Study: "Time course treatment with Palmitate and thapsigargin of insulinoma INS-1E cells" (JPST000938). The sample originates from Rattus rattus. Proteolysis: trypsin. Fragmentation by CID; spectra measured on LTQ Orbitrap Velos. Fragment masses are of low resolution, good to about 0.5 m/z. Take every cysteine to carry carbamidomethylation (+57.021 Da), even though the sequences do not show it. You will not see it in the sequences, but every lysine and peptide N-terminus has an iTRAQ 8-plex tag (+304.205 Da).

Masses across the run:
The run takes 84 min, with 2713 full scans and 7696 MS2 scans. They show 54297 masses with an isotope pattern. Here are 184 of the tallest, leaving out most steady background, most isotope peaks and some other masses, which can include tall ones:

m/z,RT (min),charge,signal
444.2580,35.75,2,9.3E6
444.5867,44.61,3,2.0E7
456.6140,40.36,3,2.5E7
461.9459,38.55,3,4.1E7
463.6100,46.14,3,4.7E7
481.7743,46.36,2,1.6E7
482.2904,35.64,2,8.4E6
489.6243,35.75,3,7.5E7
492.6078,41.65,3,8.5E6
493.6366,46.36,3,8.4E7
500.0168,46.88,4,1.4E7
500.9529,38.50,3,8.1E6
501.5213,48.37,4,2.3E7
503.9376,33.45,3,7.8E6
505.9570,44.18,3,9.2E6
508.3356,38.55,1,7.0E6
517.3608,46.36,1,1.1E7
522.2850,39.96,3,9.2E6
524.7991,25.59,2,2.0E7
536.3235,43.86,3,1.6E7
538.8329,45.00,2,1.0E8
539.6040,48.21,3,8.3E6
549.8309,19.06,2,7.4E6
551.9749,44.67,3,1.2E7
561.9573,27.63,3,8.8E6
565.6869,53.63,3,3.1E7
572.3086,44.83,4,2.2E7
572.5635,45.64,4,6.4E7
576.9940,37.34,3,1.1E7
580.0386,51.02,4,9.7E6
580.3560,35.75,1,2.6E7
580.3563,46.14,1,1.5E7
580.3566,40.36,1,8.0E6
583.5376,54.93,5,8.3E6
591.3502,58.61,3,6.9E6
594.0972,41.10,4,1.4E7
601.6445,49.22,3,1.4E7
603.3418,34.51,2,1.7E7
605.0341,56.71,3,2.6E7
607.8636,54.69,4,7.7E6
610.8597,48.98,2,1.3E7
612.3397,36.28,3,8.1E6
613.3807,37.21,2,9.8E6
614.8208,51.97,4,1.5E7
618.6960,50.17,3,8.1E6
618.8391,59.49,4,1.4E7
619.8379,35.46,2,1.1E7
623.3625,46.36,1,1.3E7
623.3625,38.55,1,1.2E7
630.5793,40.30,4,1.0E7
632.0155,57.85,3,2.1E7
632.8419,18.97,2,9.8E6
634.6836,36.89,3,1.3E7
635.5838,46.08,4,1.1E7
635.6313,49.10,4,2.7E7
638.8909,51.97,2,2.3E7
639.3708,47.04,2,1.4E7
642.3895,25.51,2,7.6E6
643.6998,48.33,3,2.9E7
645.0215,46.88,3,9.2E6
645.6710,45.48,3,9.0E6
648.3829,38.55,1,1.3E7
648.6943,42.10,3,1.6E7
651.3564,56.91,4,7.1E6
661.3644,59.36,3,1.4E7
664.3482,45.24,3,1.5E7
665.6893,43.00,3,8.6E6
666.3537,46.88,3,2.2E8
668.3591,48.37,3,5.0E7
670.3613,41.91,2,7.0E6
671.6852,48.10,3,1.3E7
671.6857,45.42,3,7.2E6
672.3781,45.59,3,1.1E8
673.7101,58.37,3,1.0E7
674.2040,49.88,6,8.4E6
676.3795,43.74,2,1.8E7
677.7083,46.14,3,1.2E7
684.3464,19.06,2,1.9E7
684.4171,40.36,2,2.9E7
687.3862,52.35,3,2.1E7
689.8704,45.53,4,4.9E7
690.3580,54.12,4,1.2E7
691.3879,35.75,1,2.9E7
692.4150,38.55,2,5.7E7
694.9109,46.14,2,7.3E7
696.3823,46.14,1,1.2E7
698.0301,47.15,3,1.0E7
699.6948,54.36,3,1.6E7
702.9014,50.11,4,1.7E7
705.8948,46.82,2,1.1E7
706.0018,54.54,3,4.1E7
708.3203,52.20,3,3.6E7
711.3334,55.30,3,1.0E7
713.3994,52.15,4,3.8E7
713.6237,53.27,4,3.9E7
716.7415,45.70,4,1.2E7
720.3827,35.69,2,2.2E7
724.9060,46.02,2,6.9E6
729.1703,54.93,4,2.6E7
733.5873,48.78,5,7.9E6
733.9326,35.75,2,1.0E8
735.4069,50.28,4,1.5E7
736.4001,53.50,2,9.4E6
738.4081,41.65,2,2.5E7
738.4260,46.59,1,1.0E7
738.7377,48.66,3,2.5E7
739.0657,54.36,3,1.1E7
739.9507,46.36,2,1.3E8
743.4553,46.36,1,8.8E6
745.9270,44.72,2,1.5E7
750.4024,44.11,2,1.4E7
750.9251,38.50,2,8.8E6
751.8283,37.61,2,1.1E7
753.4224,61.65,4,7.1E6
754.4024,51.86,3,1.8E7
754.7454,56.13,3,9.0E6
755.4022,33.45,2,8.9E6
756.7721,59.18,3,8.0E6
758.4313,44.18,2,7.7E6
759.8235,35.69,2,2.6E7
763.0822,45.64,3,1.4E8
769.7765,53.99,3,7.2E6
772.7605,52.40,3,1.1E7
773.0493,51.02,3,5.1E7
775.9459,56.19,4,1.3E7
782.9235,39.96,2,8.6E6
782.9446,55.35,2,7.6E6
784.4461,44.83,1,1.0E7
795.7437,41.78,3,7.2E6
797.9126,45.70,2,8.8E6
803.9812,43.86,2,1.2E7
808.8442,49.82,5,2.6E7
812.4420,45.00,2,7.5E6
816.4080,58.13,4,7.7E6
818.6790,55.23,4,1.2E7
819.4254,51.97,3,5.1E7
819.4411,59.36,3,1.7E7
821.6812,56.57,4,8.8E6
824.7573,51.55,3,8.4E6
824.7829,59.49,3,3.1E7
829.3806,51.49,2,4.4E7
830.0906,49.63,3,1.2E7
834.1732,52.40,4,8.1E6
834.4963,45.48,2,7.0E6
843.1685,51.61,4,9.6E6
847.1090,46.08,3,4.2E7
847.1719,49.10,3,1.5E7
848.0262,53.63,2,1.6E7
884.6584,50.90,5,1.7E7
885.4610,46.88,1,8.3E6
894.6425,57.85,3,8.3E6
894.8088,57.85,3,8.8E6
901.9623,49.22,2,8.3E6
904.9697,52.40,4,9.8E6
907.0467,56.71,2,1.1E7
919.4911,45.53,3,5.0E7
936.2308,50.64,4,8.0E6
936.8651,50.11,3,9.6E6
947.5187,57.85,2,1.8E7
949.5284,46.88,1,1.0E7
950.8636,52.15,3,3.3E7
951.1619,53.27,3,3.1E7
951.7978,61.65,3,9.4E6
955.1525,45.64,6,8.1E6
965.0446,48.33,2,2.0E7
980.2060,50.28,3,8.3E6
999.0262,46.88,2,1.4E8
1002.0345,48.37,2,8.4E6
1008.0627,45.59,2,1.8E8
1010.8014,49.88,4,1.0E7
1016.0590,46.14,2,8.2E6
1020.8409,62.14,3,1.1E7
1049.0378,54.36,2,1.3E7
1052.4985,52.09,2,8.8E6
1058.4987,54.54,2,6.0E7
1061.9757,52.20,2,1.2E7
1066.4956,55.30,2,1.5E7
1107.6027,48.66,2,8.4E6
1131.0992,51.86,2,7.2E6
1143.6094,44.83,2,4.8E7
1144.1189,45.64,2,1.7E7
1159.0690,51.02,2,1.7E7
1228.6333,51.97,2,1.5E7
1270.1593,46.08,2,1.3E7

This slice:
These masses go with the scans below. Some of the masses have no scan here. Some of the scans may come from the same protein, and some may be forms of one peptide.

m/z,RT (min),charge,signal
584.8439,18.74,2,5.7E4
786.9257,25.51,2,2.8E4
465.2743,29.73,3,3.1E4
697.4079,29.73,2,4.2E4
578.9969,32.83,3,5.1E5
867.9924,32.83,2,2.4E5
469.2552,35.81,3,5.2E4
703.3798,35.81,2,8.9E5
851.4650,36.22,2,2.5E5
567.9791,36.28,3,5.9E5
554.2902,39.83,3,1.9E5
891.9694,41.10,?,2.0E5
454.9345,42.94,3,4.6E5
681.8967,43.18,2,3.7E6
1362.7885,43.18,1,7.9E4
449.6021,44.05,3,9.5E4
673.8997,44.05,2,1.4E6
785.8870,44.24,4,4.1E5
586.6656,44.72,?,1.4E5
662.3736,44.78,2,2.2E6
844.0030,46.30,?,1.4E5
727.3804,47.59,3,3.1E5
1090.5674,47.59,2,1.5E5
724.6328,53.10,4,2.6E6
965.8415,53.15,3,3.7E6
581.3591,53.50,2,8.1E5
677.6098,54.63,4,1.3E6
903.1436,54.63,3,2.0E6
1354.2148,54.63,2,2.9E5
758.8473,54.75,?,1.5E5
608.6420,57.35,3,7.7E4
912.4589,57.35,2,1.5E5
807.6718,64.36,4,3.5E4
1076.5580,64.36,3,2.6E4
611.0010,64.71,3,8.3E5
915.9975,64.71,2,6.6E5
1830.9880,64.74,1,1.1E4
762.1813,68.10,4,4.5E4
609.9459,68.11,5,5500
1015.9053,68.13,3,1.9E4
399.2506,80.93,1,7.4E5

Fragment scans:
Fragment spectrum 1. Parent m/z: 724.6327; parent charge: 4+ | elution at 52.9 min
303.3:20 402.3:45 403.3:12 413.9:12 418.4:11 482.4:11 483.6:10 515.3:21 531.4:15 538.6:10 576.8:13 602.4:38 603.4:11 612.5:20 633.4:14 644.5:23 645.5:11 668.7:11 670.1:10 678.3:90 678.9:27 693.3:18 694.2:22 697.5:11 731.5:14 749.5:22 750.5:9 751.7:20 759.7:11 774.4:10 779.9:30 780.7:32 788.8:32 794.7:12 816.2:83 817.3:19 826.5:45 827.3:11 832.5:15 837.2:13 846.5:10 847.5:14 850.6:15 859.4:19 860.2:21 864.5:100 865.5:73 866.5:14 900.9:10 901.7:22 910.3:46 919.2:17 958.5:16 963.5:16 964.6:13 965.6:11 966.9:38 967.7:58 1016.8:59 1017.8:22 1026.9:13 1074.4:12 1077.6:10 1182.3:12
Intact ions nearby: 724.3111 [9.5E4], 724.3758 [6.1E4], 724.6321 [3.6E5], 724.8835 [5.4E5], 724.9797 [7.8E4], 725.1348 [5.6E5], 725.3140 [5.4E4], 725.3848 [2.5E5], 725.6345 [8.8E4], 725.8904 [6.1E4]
Rank 1: LLISLSQGNRDESTNVDM(ox)SLVQR [firm]
Protein: Annexin (Anxa11, F7FLB7, Rattus norvegicus)
Explained peaks: y2 (303.3), y3 (402.3), y4 (515.3), y5 (602.4), y6 (749.5), y7 (864.5), y8 (963.5), y8^2 (482.4), y9 (1077.6), y11^2 (633.4), y16^2 (919.2), y18^2 (1026.9), b1 (418.4), b2 (531.4), b3 (644.5), b4 (731.5), b10^2 (694.2), b12^2 (816.2), b14^2 (910.3), b15^2 (966.9), b16^2 (1016.8), b17^2 (1074.4), y7-H2O (846.5), b13-H2O^2 (850.6), b19-H2O^2 (1182.3), b11^2 or y20^3 (751.7), y3 isotope (403.3), y5 isotope (603.4), b3 isotope (645.5), y6 isotope (750.5)

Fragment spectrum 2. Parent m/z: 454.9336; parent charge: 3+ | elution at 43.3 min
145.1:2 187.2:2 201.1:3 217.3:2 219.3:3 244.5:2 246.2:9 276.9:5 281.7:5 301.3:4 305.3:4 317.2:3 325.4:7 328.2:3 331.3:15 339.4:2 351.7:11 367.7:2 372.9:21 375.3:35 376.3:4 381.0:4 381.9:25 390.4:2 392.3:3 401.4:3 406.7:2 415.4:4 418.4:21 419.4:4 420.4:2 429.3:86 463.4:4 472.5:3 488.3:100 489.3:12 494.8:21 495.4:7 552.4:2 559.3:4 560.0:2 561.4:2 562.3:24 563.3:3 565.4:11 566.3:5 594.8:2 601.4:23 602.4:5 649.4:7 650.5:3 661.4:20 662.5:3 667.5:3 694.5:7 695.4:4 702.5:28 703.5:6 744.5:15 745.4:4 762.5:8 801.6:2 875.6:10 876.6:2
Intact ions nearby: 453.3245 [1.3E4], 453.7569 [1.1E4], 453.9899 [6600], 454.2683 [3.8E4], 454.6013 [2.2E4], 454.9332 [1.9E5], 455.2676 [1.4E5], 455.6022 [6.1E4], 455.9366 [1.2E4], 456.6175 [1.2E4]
Rank 1: EQVTLLEAR [firm]
Protein: Coiled-coil and C2 domain-containing protein 1B (Cc2d1b, Q5FVK6, Rattus norvegicus)
Explained peaks: y2 (246.2), y3 (375.3), y4 (488.3), y5 (601.4), y5^2 (301.3), y6 (702.5), y6^2 (351.7), y7 (801.6), y7^2 (401.4), b2 (562.3), b3 (661.4), b3^2 (331.3), b4 (762.5), b4^2 (381.9), b5 (875.6), b6^2 (494.8), b7^2 (559.3), b4-H2O (744.5), b4-H2O^2 (372.9), b5-H2O^2 (429.3), y3 isotope (376.3), y4 isotope (489.3), b2 isotope (563.3), y5 isotope (602.4), b3 isotope (662.5), y6 isotope (703.5), b5 isotope (876.6)

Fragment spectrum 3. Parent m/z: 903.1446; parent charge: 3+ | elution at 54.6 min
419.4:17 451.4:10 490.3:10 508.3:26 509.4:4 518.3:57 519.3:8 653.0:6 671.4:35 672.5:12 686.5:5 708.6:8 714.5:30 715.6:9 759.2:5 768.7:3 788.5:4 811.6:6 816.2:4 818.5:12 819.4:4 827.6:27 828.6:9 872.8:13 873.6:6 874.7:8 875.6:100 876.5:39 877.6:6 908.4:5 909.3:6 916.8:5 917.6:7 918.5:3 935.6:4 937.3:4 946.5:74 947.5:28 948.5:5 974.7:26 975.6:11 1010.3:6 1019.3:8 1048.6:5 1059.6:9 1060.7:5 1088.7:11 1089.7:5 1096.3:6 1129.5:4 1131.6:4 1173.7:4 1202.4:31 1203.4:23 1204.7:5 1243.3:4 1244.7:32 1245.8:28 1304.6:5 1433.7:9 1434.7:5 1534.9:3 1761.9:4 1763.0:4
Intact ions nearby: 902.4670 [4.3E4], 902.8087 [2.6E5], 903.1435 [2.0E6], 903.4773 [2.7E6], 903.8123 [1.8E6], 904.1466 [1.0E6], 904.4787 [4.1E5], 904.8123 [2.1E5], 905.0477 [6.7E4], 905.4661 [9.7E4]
Rank 1: NVPVLFNDTETNLAGM(ox)YGK [firm]
Protein: Golgin subfamily A member 5 (Golga5, Q3ZU82, Rattus norvegicus)
Explained peaks: y1 (451.4), y2 (508.3), y3 (671.4), y4 (818.5), y5 (875.6), y6 (946.5), y7 (1059.6), y8 (1173.7), b1 (419.4), b2 (518.3), b4 (714.5), b5 (827.6), b6 (974.7), b7 (1088.7), b9 (1304.6), b9^2 (653.0), b10 (1433.7), b11 (1534.9), b13 (1761.9), b16^2 (1019.3), b10-H2O^2 (708.6), a4 (686.5), a2 or y2-H2O (490.3), y2 isotope (509.4), b2 isotope (519.3), y3 isotope (672.5), b4 isotope (715.6), y4 isotope (819.4), b5 isotope (828.6), y5 isotope (876.5), y6 isotope (947.5), b6 isotope (975.6), b7 isotope (1089.7), b10 isotope (1434.7), b13 isotope (1763.0)

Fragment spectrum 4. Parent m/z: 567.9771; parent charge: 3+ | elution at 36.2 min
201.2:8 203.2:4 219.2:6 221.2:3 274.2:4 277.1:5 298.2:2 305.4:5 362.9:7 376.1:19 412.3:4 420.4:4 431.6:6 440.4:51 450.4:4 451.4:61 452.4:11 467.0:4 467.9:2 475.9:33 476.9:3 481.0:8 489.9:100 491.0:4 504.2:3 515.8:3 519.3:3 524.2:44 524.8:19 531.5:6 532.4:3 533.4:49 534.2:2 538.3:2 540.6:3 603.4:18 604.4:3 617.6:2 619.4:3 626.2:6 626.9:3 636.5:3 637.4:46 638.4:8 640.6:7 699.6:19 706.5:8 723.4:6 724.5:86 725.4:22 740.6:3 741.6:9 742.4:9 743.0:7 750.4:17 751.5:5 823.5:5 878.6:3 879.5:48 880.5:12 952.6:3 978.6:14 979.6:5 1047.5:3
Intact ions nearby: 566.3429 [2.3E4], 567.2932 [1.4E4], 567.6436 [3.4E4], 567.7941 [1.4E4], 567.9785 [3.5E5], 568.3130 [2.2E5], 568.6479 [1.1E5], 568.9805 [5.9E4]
Rank 1: ANLM(ox)EVSADK [good]
Protein: Lupus La protein homolog (Ssb, P38656, Rattus norvegicus)
Explained peaks: y1 (451.4), y3 (637.4), y4 (724.5), y5 (823.5), y5^2 (412.3), y6 (952.6), b3 (603.4), b4 (750.4), b5 (879.5), b5^2 (440.4), b6 (978.6), b6^2 (489.9), b7^2 (533.4), y3-H2O (619.4), y4-H2O (706.5), b7-H2O^2 (524.2), y1 isotope (452.4), b3 isotope (604.4), y3 isotope (638.4), y4 isotope (725.4), b4 isotope (751.5), b5 isotope (880.5), b6 isotope (979.6)

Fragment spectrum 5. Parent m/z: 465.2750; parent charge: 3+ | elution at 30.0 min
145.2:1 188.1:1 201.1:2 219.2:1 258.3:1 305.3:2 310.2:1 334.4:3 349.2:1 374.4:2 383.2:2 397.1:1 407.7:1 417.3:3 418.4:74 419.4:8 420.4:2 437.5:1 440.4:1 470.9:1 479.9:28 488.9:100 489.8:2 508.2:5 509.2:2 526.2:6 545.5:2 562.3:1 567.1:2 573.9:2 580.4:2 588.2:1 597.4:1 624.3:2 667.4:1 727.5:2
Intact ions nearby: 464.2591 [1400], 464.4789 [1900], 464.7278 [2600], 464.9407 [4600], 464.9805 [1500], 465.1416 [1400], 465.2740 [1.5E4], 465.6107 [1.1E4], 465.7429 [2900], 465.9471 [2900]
Rank 1: IPPDSEK [good]; alternatively LPPDSEK [speculative]
These differ only by I and L, which have the same mass.
Protein: Vigilin (Hdlbp, Q9Z1A6, Rattus norvegicus)
Explained peaks (top candidate): y2 (580.4), y3^2 (334.4), y6^2 (488.9), b1 (418.4), y6-H2O^2 (479.9), b1 isotope (419.4)

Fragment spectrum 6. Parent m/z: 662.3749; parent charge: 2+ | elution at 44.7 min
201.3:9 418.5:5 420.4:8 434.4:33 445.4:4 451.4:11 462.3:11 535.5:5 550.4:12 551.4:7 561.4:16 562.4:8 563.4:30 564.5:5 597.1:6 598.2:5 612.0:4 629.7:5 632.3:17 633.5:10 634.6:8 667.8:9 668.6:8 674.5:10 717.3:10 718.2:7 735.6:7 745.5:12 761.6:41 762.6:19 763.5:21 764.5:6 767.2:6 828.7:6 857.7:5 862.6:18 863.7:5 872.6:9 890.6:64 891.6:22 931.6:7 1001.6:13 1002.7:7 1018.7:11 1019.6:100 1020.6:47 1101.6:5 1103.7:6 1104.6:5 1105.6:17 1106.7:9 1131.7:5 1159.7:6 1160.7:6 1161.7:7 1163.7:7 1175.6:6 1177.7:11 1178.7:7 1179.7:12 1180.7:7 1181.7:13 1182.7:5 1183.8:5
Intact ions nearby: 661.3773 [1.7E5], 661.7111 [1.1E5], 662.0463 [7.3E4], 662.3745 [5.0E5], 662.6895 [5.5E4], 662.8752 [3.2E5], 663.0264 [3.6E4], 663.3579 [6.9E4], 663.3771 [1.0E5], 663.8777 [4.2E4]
Rank 1: EESIVSSLR [firm]
Protein: ADP-ribosylation factor GTPase-activating protein 3 (Arfgap3, Q4KLN7, Rattus norvegicus)
Explained peaks: y4 (462.3), y5 (561.4), y6 (674.5), y7 (761.6), y8 (890.6), b1 (434.4), b2 (563.4), b4 (763.5), b5 (862.6), y8-H2O (872.6), b3-H2O (632.3), b4-H2O (745.5), b6-H2O (931.6), b7-H2O (1018.7), b8-H2O (1131.7), a2 (535.5), y5 isotope (562.4), b2 isotope (564.5), y7 isotope (762.6), b4 isotope (764.5), b5 isotope (863.7), y8 isotope (891.6)

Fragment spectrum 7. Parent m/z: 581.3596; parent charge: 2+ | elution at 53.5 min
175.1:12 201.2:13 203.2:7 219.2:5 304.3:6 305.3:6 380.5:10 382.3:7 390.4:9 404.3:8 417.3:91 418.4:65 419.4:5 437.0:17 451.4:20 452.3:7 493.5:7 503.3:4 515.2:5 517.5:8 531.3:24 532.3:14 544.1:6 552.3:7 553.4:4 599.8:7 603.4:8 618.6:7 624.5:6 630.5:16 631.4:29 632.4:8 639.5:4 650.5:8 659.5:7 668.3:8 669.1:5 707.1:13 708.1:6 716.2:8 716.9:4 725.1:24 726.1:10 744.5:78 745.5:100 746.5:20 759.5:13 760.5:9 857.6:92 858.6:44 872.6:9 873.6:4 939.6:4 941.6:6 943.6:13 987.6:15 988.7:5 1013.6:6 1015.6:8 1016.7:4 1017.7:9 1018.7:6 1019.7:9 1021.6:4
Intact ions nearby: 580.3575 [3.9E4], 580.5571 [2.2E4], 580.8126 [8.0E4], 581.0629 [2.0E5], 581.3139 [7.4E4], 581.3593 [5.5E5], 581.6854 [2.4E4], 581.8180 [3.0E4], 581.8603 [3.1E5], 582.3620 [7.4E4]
Rank 1: ILVDLER [fair]; alternatively LLVDLER [speculative]
These differ only by I and L, which have the same mass.
Protein: a variant or close relative of Glycogen phosphorylase, brain form (Pygb, P53534, Rattus norvegicus)
Explained peaks (top candidate): y1 (175.1), y2 (304.3), y3 (417.3), y4 (532.3), y5 (631.4), y6 (744.5), b2 (531.3), b3 (630.5), b4 (745.5), b6 (987.6), y4-NH3 (515.2), a1 (390.4), y5 isotope (632.4), b4 isotope (746.5), b6 isotope (988.7)

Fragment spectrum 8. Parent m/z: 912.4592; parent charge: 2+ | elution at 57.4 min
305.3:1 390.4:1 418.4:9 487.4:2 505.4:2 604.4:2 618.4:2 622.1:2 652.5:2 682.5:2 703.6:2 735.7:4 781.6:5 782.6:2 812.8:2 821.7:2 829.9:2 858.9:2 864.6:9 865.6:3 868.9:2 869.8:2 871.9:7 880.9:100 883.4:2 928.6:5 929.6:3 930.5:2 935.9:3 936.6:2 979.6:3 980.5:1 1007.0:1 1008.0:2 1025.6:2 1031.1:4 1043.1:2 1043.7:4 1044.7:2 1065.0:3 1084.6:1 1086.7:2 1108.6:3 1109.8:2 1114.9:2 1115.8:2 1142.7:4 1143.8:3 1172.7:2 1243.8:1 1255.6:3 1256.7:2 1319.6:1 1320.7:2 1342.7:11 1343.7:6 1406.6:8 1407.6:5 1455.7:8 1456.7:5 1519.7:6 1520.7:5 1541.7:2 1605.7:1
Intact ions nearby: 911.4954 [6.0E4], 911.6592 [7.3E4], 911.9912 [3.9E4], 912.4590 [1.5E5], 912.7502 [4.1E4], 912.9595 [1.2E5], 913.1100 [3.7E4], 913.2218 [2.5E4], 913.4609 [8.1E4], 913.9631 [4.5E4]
Rank 1: LSFEDFVTM(ox)TASR [good]
Protein: Peflin (Pef1, Q641Z8, Rattus norvegicus)
Explained peaks: y6 (682.5), y8 (928.6), y10 (1172.7), y12 (1406.6), b1 (418.4), b2 (505.4), b6 (1043.7), b7 (1142.7), b8 (1243.8), y8 isotope (929.6), b6 isotope (1044.7), b7 isotope (1143.8), y12 isotope (1407.6)

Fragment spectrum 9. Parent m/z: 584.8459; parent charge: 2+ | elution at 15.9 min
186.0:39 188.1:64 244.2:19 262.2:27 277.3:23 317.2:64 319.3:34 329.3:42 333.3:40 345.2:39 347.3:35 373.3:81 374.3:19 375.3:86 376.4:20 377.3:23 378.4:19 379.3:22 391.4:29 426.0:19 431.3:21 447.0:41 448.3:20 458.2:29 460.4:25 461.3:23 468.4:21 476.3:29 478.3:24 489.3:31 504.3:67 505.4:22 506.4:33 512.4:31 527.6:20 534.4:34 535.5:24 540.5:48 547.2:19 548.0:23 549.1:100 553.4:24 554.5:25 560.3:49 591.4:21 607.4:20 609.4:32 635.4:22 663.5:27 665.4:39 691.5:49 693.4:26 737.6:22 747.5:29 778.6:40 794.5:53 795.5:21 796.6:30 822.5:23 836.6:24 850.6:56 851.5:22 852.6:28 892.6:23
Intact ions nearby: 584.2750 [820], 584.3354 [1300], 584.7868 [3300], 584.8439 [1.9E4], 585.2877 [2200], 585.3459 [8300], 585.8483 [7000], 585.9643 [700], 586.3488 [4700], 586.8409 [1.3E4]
Rank 1: unknown

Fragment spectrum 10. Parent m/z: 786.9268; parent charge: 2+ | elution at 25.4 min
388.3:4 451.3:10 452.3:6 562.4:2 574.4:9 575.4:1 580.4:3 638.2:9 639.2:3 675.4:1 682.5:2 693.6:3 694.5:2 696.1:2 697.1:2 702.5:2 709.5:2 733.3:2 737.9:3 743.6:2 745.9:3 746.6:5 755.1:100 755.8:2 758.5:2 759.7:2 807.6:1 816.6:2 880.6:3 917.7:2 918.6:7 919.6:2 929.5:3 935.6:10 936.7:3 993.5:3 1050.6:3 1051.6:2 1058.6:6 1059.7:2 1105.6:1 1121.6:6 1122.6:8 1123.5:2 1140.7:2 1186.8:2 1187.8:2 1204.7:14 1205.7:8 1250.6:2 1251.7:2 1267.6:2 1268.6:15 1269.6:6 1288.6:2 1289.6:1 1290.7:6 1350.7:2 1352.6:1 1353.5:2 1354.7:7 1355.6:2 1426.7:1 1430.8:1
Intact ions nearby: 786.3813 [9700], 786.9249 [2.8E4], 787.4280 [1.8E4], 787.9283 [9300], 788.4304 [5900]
Rank 1: M(ox)ADQNLEK [firm]
Protein: Vesicle transport protein USE1 (Use1, A0A8I6A1D9, Rattus norvegicus)
Explained peaks: y1 (451.3), y2 (580.4), y3 (693.6), y5 (935.6), y6 (1050.6), y7 (1121.6), b1 (452.3), b3 (638.2), b5 (880.6), b6 (993.5), b7 (1122.6), y5-H2O (917.7), y5-NH3 (918.6), b3 isotope (639.2), y3 isotope (694.5), y5-NH3 isotope (919.6), y5 isotope (936.7), y6 isotope (1051.6), b7 isotope (1123.5)

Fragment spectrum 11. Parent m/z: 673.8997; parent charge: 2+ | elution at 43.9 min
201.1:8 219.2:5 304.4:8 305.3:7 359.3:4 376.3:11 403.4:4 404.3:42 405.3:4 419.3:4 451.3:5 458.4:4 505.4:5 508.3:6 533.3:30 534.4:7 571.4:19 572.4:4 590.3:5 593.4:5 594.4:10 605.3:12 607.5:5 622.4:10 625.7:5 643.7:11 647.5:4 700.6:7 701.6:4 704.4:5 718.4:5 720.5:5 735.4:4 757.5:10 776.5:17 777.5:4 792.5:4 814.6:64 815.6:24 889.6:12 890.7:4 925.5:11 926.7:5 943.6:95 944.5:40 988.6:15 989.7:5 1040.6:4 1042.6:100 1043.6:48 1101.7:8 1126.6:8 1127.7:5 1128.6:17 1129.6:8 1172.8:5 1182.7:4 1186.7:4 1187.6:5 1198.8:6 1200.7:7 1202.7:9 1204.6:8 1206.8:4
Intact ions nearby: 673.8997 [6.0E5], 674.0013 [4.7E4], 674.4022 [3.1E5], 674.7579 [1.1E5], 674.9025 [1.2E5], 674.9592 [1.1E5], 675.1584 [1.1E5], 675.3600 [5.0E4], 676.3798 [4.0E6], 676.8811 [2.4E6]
Rank 1: VEGGELVIAR [firm]
Protein: MAGUK p55 subfamily member 2 (Mpp2, D3ZAA9, Rattus norvegicus)
Explained peaks: y3 (359.3), y4 (458.4), y5 (571.4), y6 (700.6), y7 (757.5), y8 (814.6), y9 (943.6), b1 (404.3), b2 (533.3), b3 (590.3), b4 (647.5), b5 (776.5), b6 (889.6), b7 (988.6), b8 (1101.7), b9 (1172.8), y9-H2O (925.5), a1 (376.3), a2 (505.4), b1 isotope (405.3), b2 isotope (534.4), b5 isotope (777.5), y8 isotope (815.6), b6 isotope (890.7), y9-H2O isotope (926.7), y9 isotope (944.5), b7 isotope (989.7)

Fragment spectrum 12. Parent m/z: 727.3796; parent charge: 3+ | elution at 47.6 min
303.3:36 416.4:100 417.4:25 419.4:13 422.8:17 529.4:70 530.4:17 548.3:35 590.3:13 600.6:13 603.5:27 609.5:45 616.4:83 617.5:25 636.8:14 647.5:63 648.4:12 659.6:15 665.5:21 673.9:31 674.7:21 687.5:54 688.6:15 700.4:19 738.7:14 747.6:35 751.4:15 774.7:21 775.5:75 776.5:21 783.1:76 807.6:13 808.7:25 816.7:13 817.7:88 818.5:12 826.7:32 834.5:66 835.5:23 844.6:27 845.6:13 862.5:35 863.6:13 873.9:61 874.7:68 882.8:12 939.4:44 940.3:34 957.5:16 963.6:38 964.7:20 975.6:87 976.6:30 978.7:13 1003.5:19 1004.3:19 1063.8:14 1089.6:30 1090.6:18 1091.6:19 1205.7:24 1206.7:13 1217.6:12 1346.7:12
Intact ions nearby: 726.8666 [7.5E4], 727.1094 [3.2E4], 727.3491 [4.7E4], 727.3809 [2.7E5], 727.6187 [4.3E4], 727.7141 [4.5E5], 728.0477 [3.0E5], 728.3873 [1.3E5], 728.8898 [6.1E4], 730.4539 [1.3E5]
Rank 1: NEVQSLNQEM(ox)ASLLQR [firm]
Protein: Golgin subfamily A member 5 (Golga5, Q3ZU82, Rattus norvegicus)
Explained peaks: y2 (303.3), y3 (416.4), y4 (529.4), y5 (616.4), y6 (687.5), y7 (834.5), y8 (963.6), y9 (1091.6), y10 (1205.7), y10^2 (603.5), b1 (419.4), b2 (548.3), b3 (647.5), b4 (775.5), b5 (862.5), b6 (975.6), b7 (1089.6), b8 (1217.6), b8^2 (609.5), b9 (1346.7), b9^2 (673.9), b10^2 (747.6), b11^2 (783.1), b12^2 (826.7), b14^2 (939.4), b15^2 (1003.5), b5-H2O (844.6), b8-H2O^2 (600.6), b13-H2O^2 (873.9), y3 isotope (417.4), y5 isotope (617.5), b3 isotope (648.4), y6 isotope (688.6), b4 isotope (776.5), y7 isotope (835.5), b5-H2O isotope (845.6), b5 isotope (863.6), y8 isotope (964.7), b6 isotope (976.6), b7 isotope (1090.6), y10 isotope (1206.7)

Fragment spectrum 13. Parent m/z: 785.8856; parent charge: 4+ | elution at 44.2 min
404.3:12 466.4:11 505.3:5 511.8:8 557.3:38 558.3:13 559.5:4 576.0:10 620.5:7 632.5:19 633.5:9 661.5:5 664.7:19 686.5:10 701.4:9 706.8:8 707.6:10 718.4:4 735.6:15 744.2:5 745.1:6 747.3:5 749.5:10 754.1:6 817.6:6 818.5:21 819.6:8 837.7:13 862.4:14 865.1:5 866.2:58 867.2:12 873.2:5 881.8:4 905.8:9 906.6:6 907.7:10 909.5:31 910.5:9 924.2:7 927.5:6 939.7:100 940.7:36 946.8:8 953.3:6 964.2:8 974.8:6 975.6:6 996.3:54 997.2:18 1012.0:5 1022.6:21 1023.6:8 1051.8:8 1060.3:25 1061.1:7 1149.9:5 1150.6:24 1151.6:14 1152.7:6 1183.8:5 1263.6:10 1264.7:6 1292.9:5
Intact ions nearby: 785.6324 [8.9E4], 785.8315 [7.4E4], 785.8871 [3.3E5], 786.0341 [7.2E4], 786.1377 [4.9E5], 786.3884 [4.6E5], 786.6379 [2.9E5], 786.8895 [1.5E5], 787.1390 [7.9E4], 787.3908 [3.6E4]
Rank 1: VTDECIQIMGGM(diox)GFM(ox)KEPGVER [tentative]; alternatively VTDECIQIM(diox)GGMGFM(ox)KEPGVER [speculative]; alternatively VTDECIQIM(ox)GGM(diox)GFMKEPGVER [speculative]
The site of the modification is ambiguous.
Protein: Very long-chain specific acyl-CoA dehydrogenase, mitochondrial (Acadvl, P45953, Rattus norvegicus)
Explained peaks (top candidate): y5 (557.3), y6 (686.5), y10^2 (735.6), y14^2 (939.7), y15^2 (996.3), y15^3 (664.7), y16^2 (1060.3), b1 (404.3), b2 (505.3), b3 (620.5), b4 (749.5), b5 (909.5), b6 (1022.6), b7 (1150.6), b7^2 (576.0), b8 (1263.6), b8^2 (632.5), b15^2 (1012.0), y5 isotope (558.3), b5 isotope (910.5), b6 isotope (1023.6), b7 isotope (1151.6), b8 isotope (1264.7)

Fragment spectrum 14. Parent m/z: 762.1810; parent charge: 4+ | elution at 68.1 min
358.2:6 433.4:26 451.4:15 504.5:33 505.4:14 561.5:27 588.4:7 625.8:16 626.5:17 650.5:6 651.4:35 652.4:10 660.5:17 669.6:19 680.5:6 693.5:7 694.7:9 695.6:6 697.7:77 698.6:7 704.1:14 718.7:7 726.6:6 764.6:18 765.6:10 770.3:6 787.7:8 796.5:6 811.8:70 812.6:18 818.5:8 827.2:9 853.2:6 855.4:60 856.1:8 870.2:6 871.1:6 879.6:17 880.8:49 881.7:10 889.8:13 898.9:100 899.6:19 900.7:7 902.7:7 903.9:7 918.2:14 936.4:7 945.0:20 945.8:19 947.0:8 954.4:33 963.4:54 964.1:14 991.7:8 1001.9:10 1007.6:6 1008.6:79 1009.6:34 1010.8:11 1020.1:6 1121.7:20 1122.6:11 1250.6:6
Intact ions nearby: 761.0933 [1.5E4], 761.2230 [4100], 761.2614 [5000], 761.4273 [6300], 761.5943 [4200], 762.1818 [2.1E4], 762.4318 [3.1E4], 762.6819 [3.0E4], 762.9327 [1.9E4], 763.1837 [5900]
Rank 1: QAFLDELESSDLPVALLLAQHK [firm]
Protein: CDK-activating kinase assembly factor MAT1 (Mnat1, A6HC54, Rattus norvegicus)
Explained peaks: y1 (451.4), y2 (588.4), y4 (787.7), y10^2 (697.7), y12^2 (811.8), y13^2 (855.4), y14^2 (898.9), y15^2 (963.4), b1 (433.4), b2 (504.5), b3 (651.4), b4 (764.6), b5 (879.6), b6 (1008.6), b7 (1121.7), b7^2 (561.5), b8 (1250.6), b9^2 (669.6), b12^2 (827.2), y14-H2O^2 (889.8), b6-NH3 (991.7), b2 isotope (505.4), b3 isotope (652.4), b4 isotope (765.6), b6 isotope (1009.6), b7 isotope (1122.6)

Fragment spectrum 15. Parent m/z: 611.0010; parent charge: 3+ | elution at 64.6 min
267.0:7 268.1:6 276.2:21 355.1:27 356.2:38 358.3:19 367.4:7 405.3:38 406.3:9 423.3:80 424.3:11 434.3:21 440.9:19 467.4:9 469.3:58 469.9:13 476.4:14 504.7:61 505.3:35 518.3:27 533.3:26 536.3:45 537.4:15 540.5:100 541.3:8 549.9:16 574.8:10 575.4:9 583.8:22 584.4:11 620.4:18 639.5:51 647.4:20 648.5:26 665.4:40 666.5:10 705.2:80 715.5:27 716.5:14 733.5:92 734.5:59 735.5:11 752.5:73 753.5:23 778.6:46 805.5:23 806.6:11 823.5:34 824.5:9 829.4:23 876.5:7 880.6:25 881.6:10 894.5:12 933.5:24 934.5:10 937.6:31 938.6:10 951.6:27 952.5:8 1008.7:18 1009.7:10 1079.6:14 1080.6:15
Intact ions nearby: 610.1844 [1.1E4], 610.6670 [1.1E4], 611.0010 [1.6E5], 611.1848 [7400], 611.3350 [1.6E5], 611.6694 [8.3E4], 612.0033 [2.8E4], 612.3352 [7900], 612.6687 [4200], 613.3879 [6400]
Rank 1: EVSIFGAASELFTR [firm]
Protein: Hydroxymethylglutaryl-CoA lyase, mitochondrial (Hmgcl, P97519, Rattus norvegicus)
Explained peaks: y2 (276.2), y3 (423.3), y4 (536.3), y5 (665.4), y6 (752.5), y7 (823.5), y8 (894.5), y9 (951.6), y9^2 (476.4), y10^2 (549.9), b1 (434.3), b2 (533.3), b3 (620.4), b4 (733.5), b4^2 (367.4), b5 (880.6), b6 (937.6), b7 (1008.7), b7^2 (504.7), b8 (1079.6), b8^2 (540.5), b10^2 (648.5), b11^2 (705.2), b12^2 (778.6), y3-H2O (405.3), y5-H2O (647.4), y8-H2O (876.5), y9-H2O (933.5), y9-H2O^2 (467.4), y10-H2O (1080.6), b4-H2O (715.5), b10-H2O^2 (639.5), y3 isotope (424.3), y4 isotope (537.4), y5 isotope (666.5), b4-H2O isotope (716.5), y6 isotope (753.5), y7 isotope (824.5), b5 isotope (881.6), y9-H2O isotope (934.5), b6 isotope (938.6), y9 isotope (952.5), b7 isotope (1009.7)

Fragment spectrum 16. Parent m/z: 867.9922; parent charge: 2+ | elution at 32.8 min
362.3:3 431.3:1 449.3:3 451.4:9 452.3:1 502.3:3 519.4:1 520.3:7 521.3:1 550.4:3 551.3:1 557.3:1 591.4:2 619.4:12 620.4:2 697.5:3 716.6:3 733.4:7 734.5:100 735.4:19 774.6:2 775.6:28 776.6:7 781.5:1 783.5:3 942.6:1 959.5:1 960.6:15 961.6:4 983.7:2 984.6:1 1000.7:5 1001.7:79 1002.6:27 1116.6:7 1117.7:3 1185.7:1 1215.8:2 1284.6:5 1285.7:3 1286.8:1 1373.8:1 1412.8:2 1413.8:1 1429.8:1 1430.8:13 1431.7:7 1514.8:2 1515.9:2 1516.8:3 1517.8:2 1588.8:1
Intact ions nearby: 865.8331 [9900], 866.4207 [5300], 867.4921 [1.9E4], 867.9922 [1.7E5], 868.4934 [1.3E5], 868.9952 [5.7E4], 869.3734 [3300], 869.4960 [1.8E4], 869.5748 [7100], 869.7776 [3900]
Rank 1: GSAVDPEPQVK [firm]
Protein: Heterochromatin protein 1-binding protein 3 (Hp1bp3, Q6P747, Rattus norvegicus)
Explained peaks: y1 (451.4), y2 (550.4), y4 (775.6), y6 (1001.7), y7 (1116.6), y8 (1215.8), b1 (362.3), b2 (449.3), b3 (520.3), b4 (619.4), b5 (734.5), b7 (960.6), b9 (1185.7), b10 (1284.6), y6-H2O (983.7), b3-H2O (502.3), b5-H2O (716.6), b7-H2O (942.6), y1 isotope (452.3), b3 isotope (521.3), y2 isotope (551.3), b4 isotope (620.4), b5 isotope (735.4), y4 isotope (776.6), b7 isotope (961.6), y6 isotope (1002.6), y7 isotope (1117.7), b10 isotope (1285.7)

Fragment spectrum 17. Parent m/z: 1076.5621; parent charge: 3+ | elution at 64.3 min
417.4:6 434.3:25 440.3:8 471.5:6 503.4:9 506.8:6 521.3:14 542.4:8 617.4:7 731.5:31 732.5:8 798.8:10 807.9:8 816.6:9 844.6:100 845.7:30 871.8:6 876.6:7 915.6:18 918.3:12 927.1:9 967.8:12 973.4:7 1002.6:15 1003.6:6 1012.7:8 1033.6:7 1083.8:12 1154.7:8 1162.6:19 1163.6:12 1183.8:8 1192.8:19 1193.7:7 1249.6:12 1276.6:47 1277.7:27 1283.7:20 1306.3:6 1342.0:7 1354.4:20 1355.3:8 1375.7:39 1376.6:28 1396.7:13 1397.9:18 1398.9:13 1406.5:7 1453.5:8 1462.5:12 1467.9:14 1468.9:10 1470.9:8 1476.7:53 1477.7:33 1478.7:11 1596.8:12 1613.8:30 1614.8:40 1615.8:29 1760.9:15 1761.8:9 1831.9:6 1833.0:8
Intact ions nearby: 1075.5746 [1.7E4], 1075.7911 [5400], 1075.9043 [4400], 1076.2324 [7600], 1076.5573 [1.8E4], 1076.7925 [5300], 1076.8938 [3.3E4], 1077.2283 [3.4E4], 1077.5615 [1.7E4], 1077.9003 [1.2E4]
Rank 1: ESPLLPAAAELAFHTVNCSALNAEELR [firm]
Protein: DnaJ heat shock protein family (Hsp40) member C13 (Dnajc13, A0A8I6AFJ7, Rattus norvegicus)
Explained peaks: y3 (417.4), y5 (617.4), y8 (915.6), y9 (1002.6), y10 (1162.6), y11 (1276.6), y12 (1375.7), y13 (1476.7), y14 (1613.8), y15 (1760.9), y16 (1831.9), y17^2 (973.4), y25^2 (1354.4), y26^2 (1397.9), b1 (434.3), b2 (521.3), b5 (844.6), b6^2 (471.5), b7 (1012.7), b7^2 (506.8), b8 (1083.8), b8^2 (542.4), b9 (1154.7), b10 (1283.7), b11 (1396.7), b12 (1467.9), b13 (1614.8), b14^2 (876.6), b15^2 (927.1), b17^2 (1033.6), b23^2 (1342.0), b24^2 (1406.5), b25^2 (1470.9), y14-NH3 (1596.8), b2-H2O (503.4), b15-H2O^2 (918.3), b16-H2O^2 (967.8), a5 (816.6), y6 or b4 (731.5), y22^2 or b20^2 (1192.8), b21^2 or y23^2 (1249.6), b5 isotope (845.7), y9 isotope (1003.6), y10 isotope (1163.6), y11 isotope (1277.7), y12 isotope (1376.6), b12 isotope (1468.9), y13 isotope (1477.7), b13 isotope (1615.8), y15 isotope (1761.8), y16 isotope (1833.0)

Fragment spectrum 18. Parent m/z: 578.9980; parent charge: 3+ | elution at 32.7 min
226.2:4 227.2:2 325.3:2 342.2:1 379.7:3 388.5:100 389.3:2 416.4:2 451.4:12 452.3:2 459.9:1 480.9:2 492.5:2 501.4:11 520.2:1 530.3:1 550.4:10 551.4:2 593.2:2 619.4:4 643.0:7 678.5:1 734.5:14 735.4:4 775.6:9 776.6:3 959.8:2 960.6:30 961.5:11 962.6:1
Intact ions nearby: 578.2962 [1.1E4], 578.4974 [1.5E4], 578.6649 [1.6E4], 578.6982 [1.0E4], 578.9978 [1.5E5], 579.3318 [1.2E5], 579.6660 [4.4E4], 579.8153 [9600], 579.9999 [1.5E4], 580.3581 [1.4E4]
The same neutral mass as scan 16, at another charge and at about the same time. The peaks in common include that scan's b4, b5, b7, y1, y2 and y4.
Rank 1: GSAVDPEPQVK [firm]
Protein: Heterochromatin protein 1-binding protein 3 (Hp1bp3, Q6P747, Rattus norvegicus)
Explained peaks: y1 (451.4), y1^2 (226.2), y2 (550.4), y3 (678.5), y4 (775.6), y4^2 (388.5), y6^2 (501.4), b4 (619.4), b5 (734.5), b6^2 (416.4), b7 (960.6), b7^2 (480.9), b10^2 (643.0), y1 isotope (452.3), y2 isotope (551.4), b5 isotope (735.4), y4 isotope (776.6), b7 isotope (961.5)

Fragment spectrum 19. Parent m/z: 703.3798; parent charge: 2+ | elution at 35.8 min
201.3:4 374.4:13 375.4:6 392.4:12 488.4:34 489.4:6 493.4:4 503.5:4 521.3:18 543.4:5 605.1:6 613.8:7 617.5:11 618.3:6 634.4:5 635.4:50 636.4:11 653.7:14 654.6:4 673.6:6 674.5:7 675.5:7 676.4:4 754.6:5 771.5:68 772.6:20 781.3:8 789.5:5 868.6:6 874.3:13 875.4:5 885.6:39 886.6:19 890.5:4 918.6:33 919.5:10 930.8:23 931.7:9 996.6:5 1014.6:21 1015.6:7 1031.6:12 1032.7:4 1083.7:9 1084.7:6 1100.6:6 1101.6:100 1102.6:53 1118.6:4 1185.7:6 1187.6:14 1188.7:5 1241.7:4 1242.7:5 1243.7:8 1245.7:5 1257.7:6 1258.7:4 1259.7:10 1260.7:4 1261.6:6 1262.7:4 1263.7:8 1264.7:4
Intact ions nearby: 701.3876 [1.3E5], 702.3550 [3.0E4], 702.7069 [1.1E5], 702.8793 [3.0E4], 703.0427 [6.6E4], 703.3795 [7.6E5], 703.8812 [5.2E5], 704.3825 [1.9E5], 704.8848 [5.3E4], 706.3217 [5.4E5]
Rank 1: SENPGEISLR [firm]
Protein: Sorting nexin (Snx18, D3ZZ38, Rattus norvegicus)
Explained peaks: y3 (375.4), y4 (488.4), y5 (617.5), y6 (674.5), y7 (771.5), y8 (885.6), y9 (1014.6), b1 (392.4), b2 (521.3), b3 (635.4), b5 (789.5), b6 (918.6), b7 (1031.6), b8 (1118.6), y8-NH3 (868.6), y9-H2O (996.6), b2-H2O (503.5), b8-H2O (1100.6), b8-NH3 (1101.6), a2 (493.4), y4 isotope (489.4), b3 isotope (636.4), y7 isotope (772.6), y8 isotope (886.6), b6 isotope (919.5), y9 isotope (1015.6), b7 isotope (1032.7), b8-NH3 isotope (1102.6)

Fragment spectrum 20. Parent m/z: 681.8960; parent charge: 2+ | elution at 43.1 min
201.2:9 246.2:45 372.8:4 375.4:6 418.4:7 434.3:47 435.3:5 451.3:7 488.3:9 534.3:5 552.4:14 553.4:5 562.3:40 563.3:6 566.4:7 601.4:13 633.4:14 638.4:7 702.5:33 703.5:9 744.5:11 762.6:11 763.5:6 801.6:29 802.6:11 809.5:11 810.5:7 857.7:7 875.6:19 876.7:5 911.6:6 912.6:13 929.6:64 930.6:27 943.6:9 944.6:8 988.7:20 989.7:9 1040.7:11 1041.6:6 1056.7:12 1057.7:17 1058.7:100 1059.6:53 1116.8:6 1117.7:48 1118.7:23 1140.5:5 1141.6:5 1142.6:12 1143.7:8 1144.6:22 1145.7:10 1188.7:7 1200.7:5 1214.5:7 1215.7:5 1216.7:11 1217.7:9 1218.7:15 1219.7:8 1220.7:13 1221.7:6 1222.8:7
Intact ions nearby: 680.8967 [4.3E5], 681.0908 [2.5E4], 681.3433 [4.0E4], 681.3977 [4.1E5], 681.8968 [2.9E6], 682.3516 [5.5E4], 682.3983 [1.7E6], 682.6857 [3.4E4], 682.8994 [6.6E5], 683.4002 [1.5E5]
The same neutral mass as scan 2, at another charge and at about the same time. Shared peaks include scan 2's b4, b5, y2, y3, y4, y5, y6 and y7.
Rank 1: EQVTLLEAR [firm]
Protein: Coiled-coil and C2 domain-containing protein 1B (Cc2d1b, Q5FVK6, Rattus norvegicus)
Explained peaks: y2 (246.2), y3 (375.4), y4 (488.3), y5 (601.4), y6 (702.5), y7 (801.6), y8 (929.6), b1 (434.3), b2 (562.3), b4 (762.6), b5 (875.6), b6 (988.7), b7 (1117.7), b8 (1188.7), y8-H2O (911.6), y8-NH3 (912.6), b4-H2O (744.5), b5-H2O (857.7), a2 (534.3), a3 (633.4), b1 isotope (435.3), b2 isotope (563.3), y6 isotope (703.5), b4 isotope (763.5), y7 isotope (802.6), b5 isotope (876.7), y8 isotope (930.6), b6 isotope (989.7), b7 isotope (1118.7)

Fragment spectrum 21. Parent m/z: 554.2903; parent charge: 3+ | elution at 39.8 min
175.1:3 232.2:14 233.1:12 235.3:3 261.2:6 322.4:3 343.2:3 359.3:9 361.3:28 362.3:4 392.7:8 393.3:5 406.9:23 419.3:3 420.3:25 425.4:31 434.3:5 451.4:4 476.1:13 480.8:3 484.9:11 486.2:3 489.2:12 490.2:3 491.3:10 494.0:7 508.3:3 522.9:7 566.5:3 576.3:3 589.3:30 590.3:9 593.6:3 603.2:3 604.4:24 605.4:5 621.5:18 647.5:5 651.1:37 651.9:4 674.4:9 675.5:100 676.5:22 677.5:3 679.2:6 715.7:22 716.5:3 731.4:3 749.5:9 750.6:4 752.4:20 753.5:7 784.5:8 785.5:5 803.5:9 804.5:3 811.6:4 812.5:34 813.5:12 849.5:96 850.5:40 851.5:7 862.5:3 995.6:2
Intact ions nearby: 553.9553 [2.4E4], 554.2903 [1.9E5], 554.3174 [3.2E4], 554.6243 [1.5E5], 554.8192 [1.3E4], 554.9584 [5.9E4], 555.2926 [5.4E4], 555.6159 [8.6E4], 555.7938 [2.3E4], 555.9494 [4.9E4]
Rank 1: DALAHPYLDEGR [firm]
Protein: Serine/threonine-protein kinase NLK (Nlk, D3ZSZ3, Rattus norvegicus)
Explained peaks: y1 (175.1), y2 (232.2), y3 (361.3), y4 (476.1), y5 (589.3), y6 (752.4), y7 (849.5), y7^2 (425.4), y8^2 (494.0), y11^2 (621.5), b1 (420.3), b2 (491.3), b3 (604.4), b4 (675.5), b5 (812.5), b5^2 (406.9), b8^2 (593.6), b9^2 (651.1), b10^2 (715.7), y3-H2O (343.2), y8-H2O^2 (484.9), a3 (576.3), a5 (784.5), y3 isotope (362.3), y5 isotope (590.3), b3 isotope (605.4), b4 isotope (676.5), y6 isotope (753.5), b5 isotope (813.5), y7 isotope (850.5)

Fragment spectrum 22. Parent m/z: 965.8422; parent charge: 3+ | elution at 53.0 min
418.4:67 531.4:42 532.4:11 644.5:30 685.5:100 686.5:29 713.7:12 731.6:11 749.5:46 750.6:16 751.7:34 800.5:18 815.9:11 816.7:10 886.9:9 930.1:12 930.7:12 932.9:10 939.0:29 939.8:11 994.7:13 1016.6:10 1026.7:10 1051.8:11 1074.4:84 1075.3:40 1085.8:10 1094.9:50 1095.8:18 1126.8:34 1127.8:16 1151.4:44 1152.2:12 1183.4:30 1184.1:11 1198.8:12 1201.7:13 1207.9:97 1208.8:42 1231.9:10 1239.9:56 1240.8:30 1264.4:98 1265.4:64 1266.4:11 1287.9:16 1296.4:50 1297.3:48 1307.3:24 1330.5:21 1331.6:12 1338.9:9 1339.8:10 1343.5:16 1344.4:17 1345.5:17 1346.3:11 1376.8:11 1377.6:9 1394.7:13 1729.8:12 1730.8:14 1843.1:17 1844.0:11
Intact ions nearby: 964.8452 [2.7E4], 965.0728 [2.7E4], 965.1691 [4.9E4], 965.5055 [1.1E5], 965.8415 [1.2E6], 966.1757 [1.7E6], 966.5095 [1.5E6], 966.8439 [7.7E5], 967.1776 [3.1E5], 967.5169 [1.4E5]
Same neutral mass as scan 1, at another charge and at about the same time. Shared peaks include scan 1's b2, b3, b4, b12^2, b16^2, b17^2, y6 and y18^2.
Rank 1: LLISLSQGNRDESTNVDM(ox)SLVQR [good]
Protein: Annexin (Anxa11, F7FLB7, Rattus norvegicus)
Explained peaks: y6 (749.5), y12 (1394.7), y18^2 (1026.7), y20^2 (1126.8), y21^2 (1183.4), y22^2 (1239.9), b1 (418.4), b2 (531.4), b3 (644.5), b4 (731.6), b12^2 (815.9), b16^2 (1016.6), b17^2 (1074.4), b11^2 or y20^3 (751.7), b2 isotope (532.4), y6 isotope (750.6)

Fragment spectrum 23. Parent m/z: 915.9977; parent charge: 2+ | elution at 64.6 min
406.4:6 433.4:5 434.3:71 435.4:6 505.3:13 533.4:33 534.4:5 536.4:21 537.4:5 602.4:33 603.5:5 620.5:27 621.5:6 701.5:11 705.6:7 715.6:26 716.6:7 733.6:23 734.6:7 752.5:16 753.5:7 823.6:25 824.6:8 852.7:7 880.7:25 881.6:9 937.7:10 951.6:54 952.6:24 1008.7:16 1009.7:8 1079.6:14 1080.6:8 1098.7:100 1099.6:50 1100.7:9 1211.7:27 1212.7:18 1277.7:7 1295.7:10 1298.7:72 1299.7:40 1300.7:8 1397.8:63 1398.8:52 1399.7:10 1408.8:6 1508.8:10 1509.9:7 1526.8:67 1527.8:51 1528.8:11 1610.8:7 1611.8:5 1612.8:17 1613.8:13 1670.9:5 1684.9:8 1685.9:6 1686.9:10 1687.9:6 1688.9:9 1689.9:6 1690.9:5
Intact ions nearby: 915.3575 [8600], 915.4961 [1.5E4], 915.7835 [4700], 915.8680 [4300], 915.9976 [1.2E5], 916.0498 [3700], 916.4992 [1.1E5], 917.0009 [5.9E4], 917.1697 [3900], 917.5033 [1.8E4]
Same neutral mass as scan 15, in a different charge state and at about the same time. Recurring here: that scan's b5, b6, b7, b8, y4, y6, y7 and y9.
Rank 1: EVSIFGAASELFTR [firm]
Protein: Hydroxymethylglutaryl-CoA lyase, mitochondrial (Hmgcl, P97519, Rattus norvegicus)
Explained peaks: y4 (536.4), y6 (752.5), y7 (823.6), y9 (951.6), y10 (1098.7), y11 (1211.7), y12 (1298.7), y13 (1397.8), b1 (434.3), b2 (533.4), b3 (620.5), b4 (733.6), b5 (880.7), b6 (937.7), b7 (1008.7), b8 (1079.6), b10 (1295.7), b11 (1408.8), b3-H2O (602.4), b4-H2O (715.6), b10-H2O (1277.7), a2 (505.3), a4 (705.6), a5 (852.7), b1 isotope (435.4), b2 isotope (534.4), y4 isotope (537.4), b3 isotope (621.5), b4-H2O isotope (716.6), y6 isotope (753.5), y7 isotope (824.6), b5 isotope (881.6), y9 isotope (952.6), b7 isotope (1009.7), y10 isotope (1099.6), y11 isotope (1212.7), y12 isotope (1299.7), y13 isotope (1398.8)

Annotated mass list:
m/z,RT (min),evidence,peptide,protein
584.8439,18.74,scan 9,no label,-
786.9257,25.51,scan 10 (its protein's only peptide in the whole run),M(ox)ADQNLEK,Use1 (rests on one peptide)
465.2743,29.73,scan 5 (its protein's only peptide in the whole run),IPPDSEK,Hdlbp (rests on one peptide)
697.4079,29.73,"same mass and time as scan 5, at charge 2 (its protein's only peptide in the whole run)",IPPDSEK,Hdlbp (rests on one peptide)
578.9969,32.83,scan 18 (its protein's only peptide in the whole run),GSAVDPEPQVK,Hp1bp3 (rests on one peptide)
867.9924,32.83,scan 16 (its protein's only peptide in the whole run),GSAVDPEPQVK,Hp1bp3 (rests on one peptide)
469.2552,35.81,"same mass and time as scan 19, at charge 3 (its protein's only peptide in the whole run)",SENPGEISLR,Snx18 (rests on one peptide)
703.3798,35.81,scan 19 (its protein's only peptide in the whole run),SENPGEISLR,Snx18 (rests on one peptide)
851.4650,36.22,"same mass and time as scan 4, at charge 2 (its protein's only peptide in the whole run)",ANLM(ox)EVSADK,Ssb (rests on one peptide)
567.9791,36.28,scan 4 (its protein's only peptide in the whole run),ANLM(ox)EVSADK,Ssb (rests on one peptide)
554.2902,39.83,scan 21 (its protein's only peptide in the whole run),DALAHPYLDEGR,Nlk (rests on one peptide)
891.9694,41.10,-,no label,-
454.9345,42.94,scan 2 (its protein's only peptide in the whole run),EQVTLLEAR,Cc2d1b (rests on one peptide)
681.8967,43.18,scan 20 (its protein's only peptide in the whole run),EQVTLLEAR,Cc2d1b (rests on one peptide)
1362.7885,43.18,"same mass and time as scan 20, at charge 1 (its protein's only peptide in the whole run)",EQVTLLEAR,Cc2d1b (rests on one peptide)
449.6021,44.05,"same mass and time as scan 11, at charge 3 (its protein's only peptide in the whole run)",VEGGELVIAR,Mpp2 (rests on one peptide)
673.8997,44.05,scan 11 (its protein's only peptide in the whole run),VEGGELVIAR,Mpp2 (rests on one peptide)
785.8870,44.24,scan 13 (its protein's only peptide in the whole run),VTDECIQIMGGM(diox)GFM(ox)KEPGVER (site uncertain),Acadvl (rests on one peptide)
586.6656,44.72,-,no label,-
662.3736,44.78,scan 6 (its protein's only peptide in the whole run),EESIVSSLR,Arfgap3 (rests on one peptide)
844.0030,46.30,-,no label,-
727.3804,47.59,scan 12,NEVQSLNQEM(ox)ASLLQR,Golga5
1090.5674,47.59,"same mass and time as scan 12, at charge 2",NEVQSLNQEM(ox)ASLLQR,Golga5
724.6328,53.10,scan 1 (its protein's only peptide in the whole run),LLISLSQGNRDESTNVDM(ox)SLVQR,Anxa11 (rests on one peptide)
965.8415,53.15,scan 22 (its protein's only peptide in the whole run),LLISLSQGNRDESTNVDM(ox)SLVQR,Anxa11 (rests on one peptide)
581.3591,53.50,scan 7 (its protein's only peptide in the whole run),ILVDLER (I or L uncertain),a variant or close relative of Pygb (rests on one peptide)
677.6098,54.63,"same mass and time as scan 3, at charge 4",NVPVLFNDTETNLAGM(ox)YGK,Golga5
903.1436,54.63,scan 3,NVPVLFNDTETNLAGM(ox)YGK,Golga5
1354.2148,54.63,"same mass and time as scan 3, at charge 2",NVPVLFNDTETNLAGM(ox)YGK,Golga5
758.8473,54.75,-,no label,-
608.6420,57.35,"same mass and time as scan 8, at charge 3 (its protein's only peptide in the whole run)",LSFEDFVTM(ox)TASR,Pef1 (rests on one peptide)
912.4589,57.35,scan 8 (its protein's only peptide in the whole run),LSFEDFVTM(ox)TASR,Pef1 (rests on one peptide)
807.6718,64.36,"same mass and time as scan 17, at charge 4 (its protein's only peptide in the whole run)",ESPLLPAAAELAFHTVNCSALNAEELR,Dnajc13 (rests on one peptide)
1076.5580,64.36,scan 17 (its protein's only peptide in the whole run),ESPLLPAAAELAFHTVNCSALNAEELR,Dnajc13 (rests on one peptide)
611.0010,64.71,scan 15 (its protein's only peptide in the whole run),EVSIFGAASELFTR,Hmgcl (rests on one peptide)
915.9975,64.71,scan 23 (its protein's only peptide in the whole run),EVSIFGAASELFTR,Hmgcl (rests on one peptide)
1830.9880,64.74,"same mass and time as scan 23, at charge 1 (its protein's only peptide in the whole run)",EVSIFGAASELFTR,Hmgcl (rests on one peptide)
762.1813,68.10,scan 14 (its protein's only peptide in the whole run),QAFLDELESSDLPVALLLAQHK,Mnat1 (rests on one peptide)
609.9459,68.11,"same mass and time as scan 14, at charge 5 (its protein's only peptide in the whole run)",QAFLDELESSDLPVALLLAQHK,Mnat1 (rests on one peptide)
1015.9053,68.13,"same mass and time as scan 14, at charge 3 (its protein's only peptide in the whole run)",QAFLDELESSDLPVALLLAQHK,Mnat1 (rests on one peptide)
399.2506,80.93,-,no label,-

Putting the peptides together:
- Scans 3 and 12: 2 peptides of Golgin subfamily A member 5 (Golga5, Q3ZU82, Rattus norvegicus). These scans cover residues 234-249 and 651-669 of its 728 residues.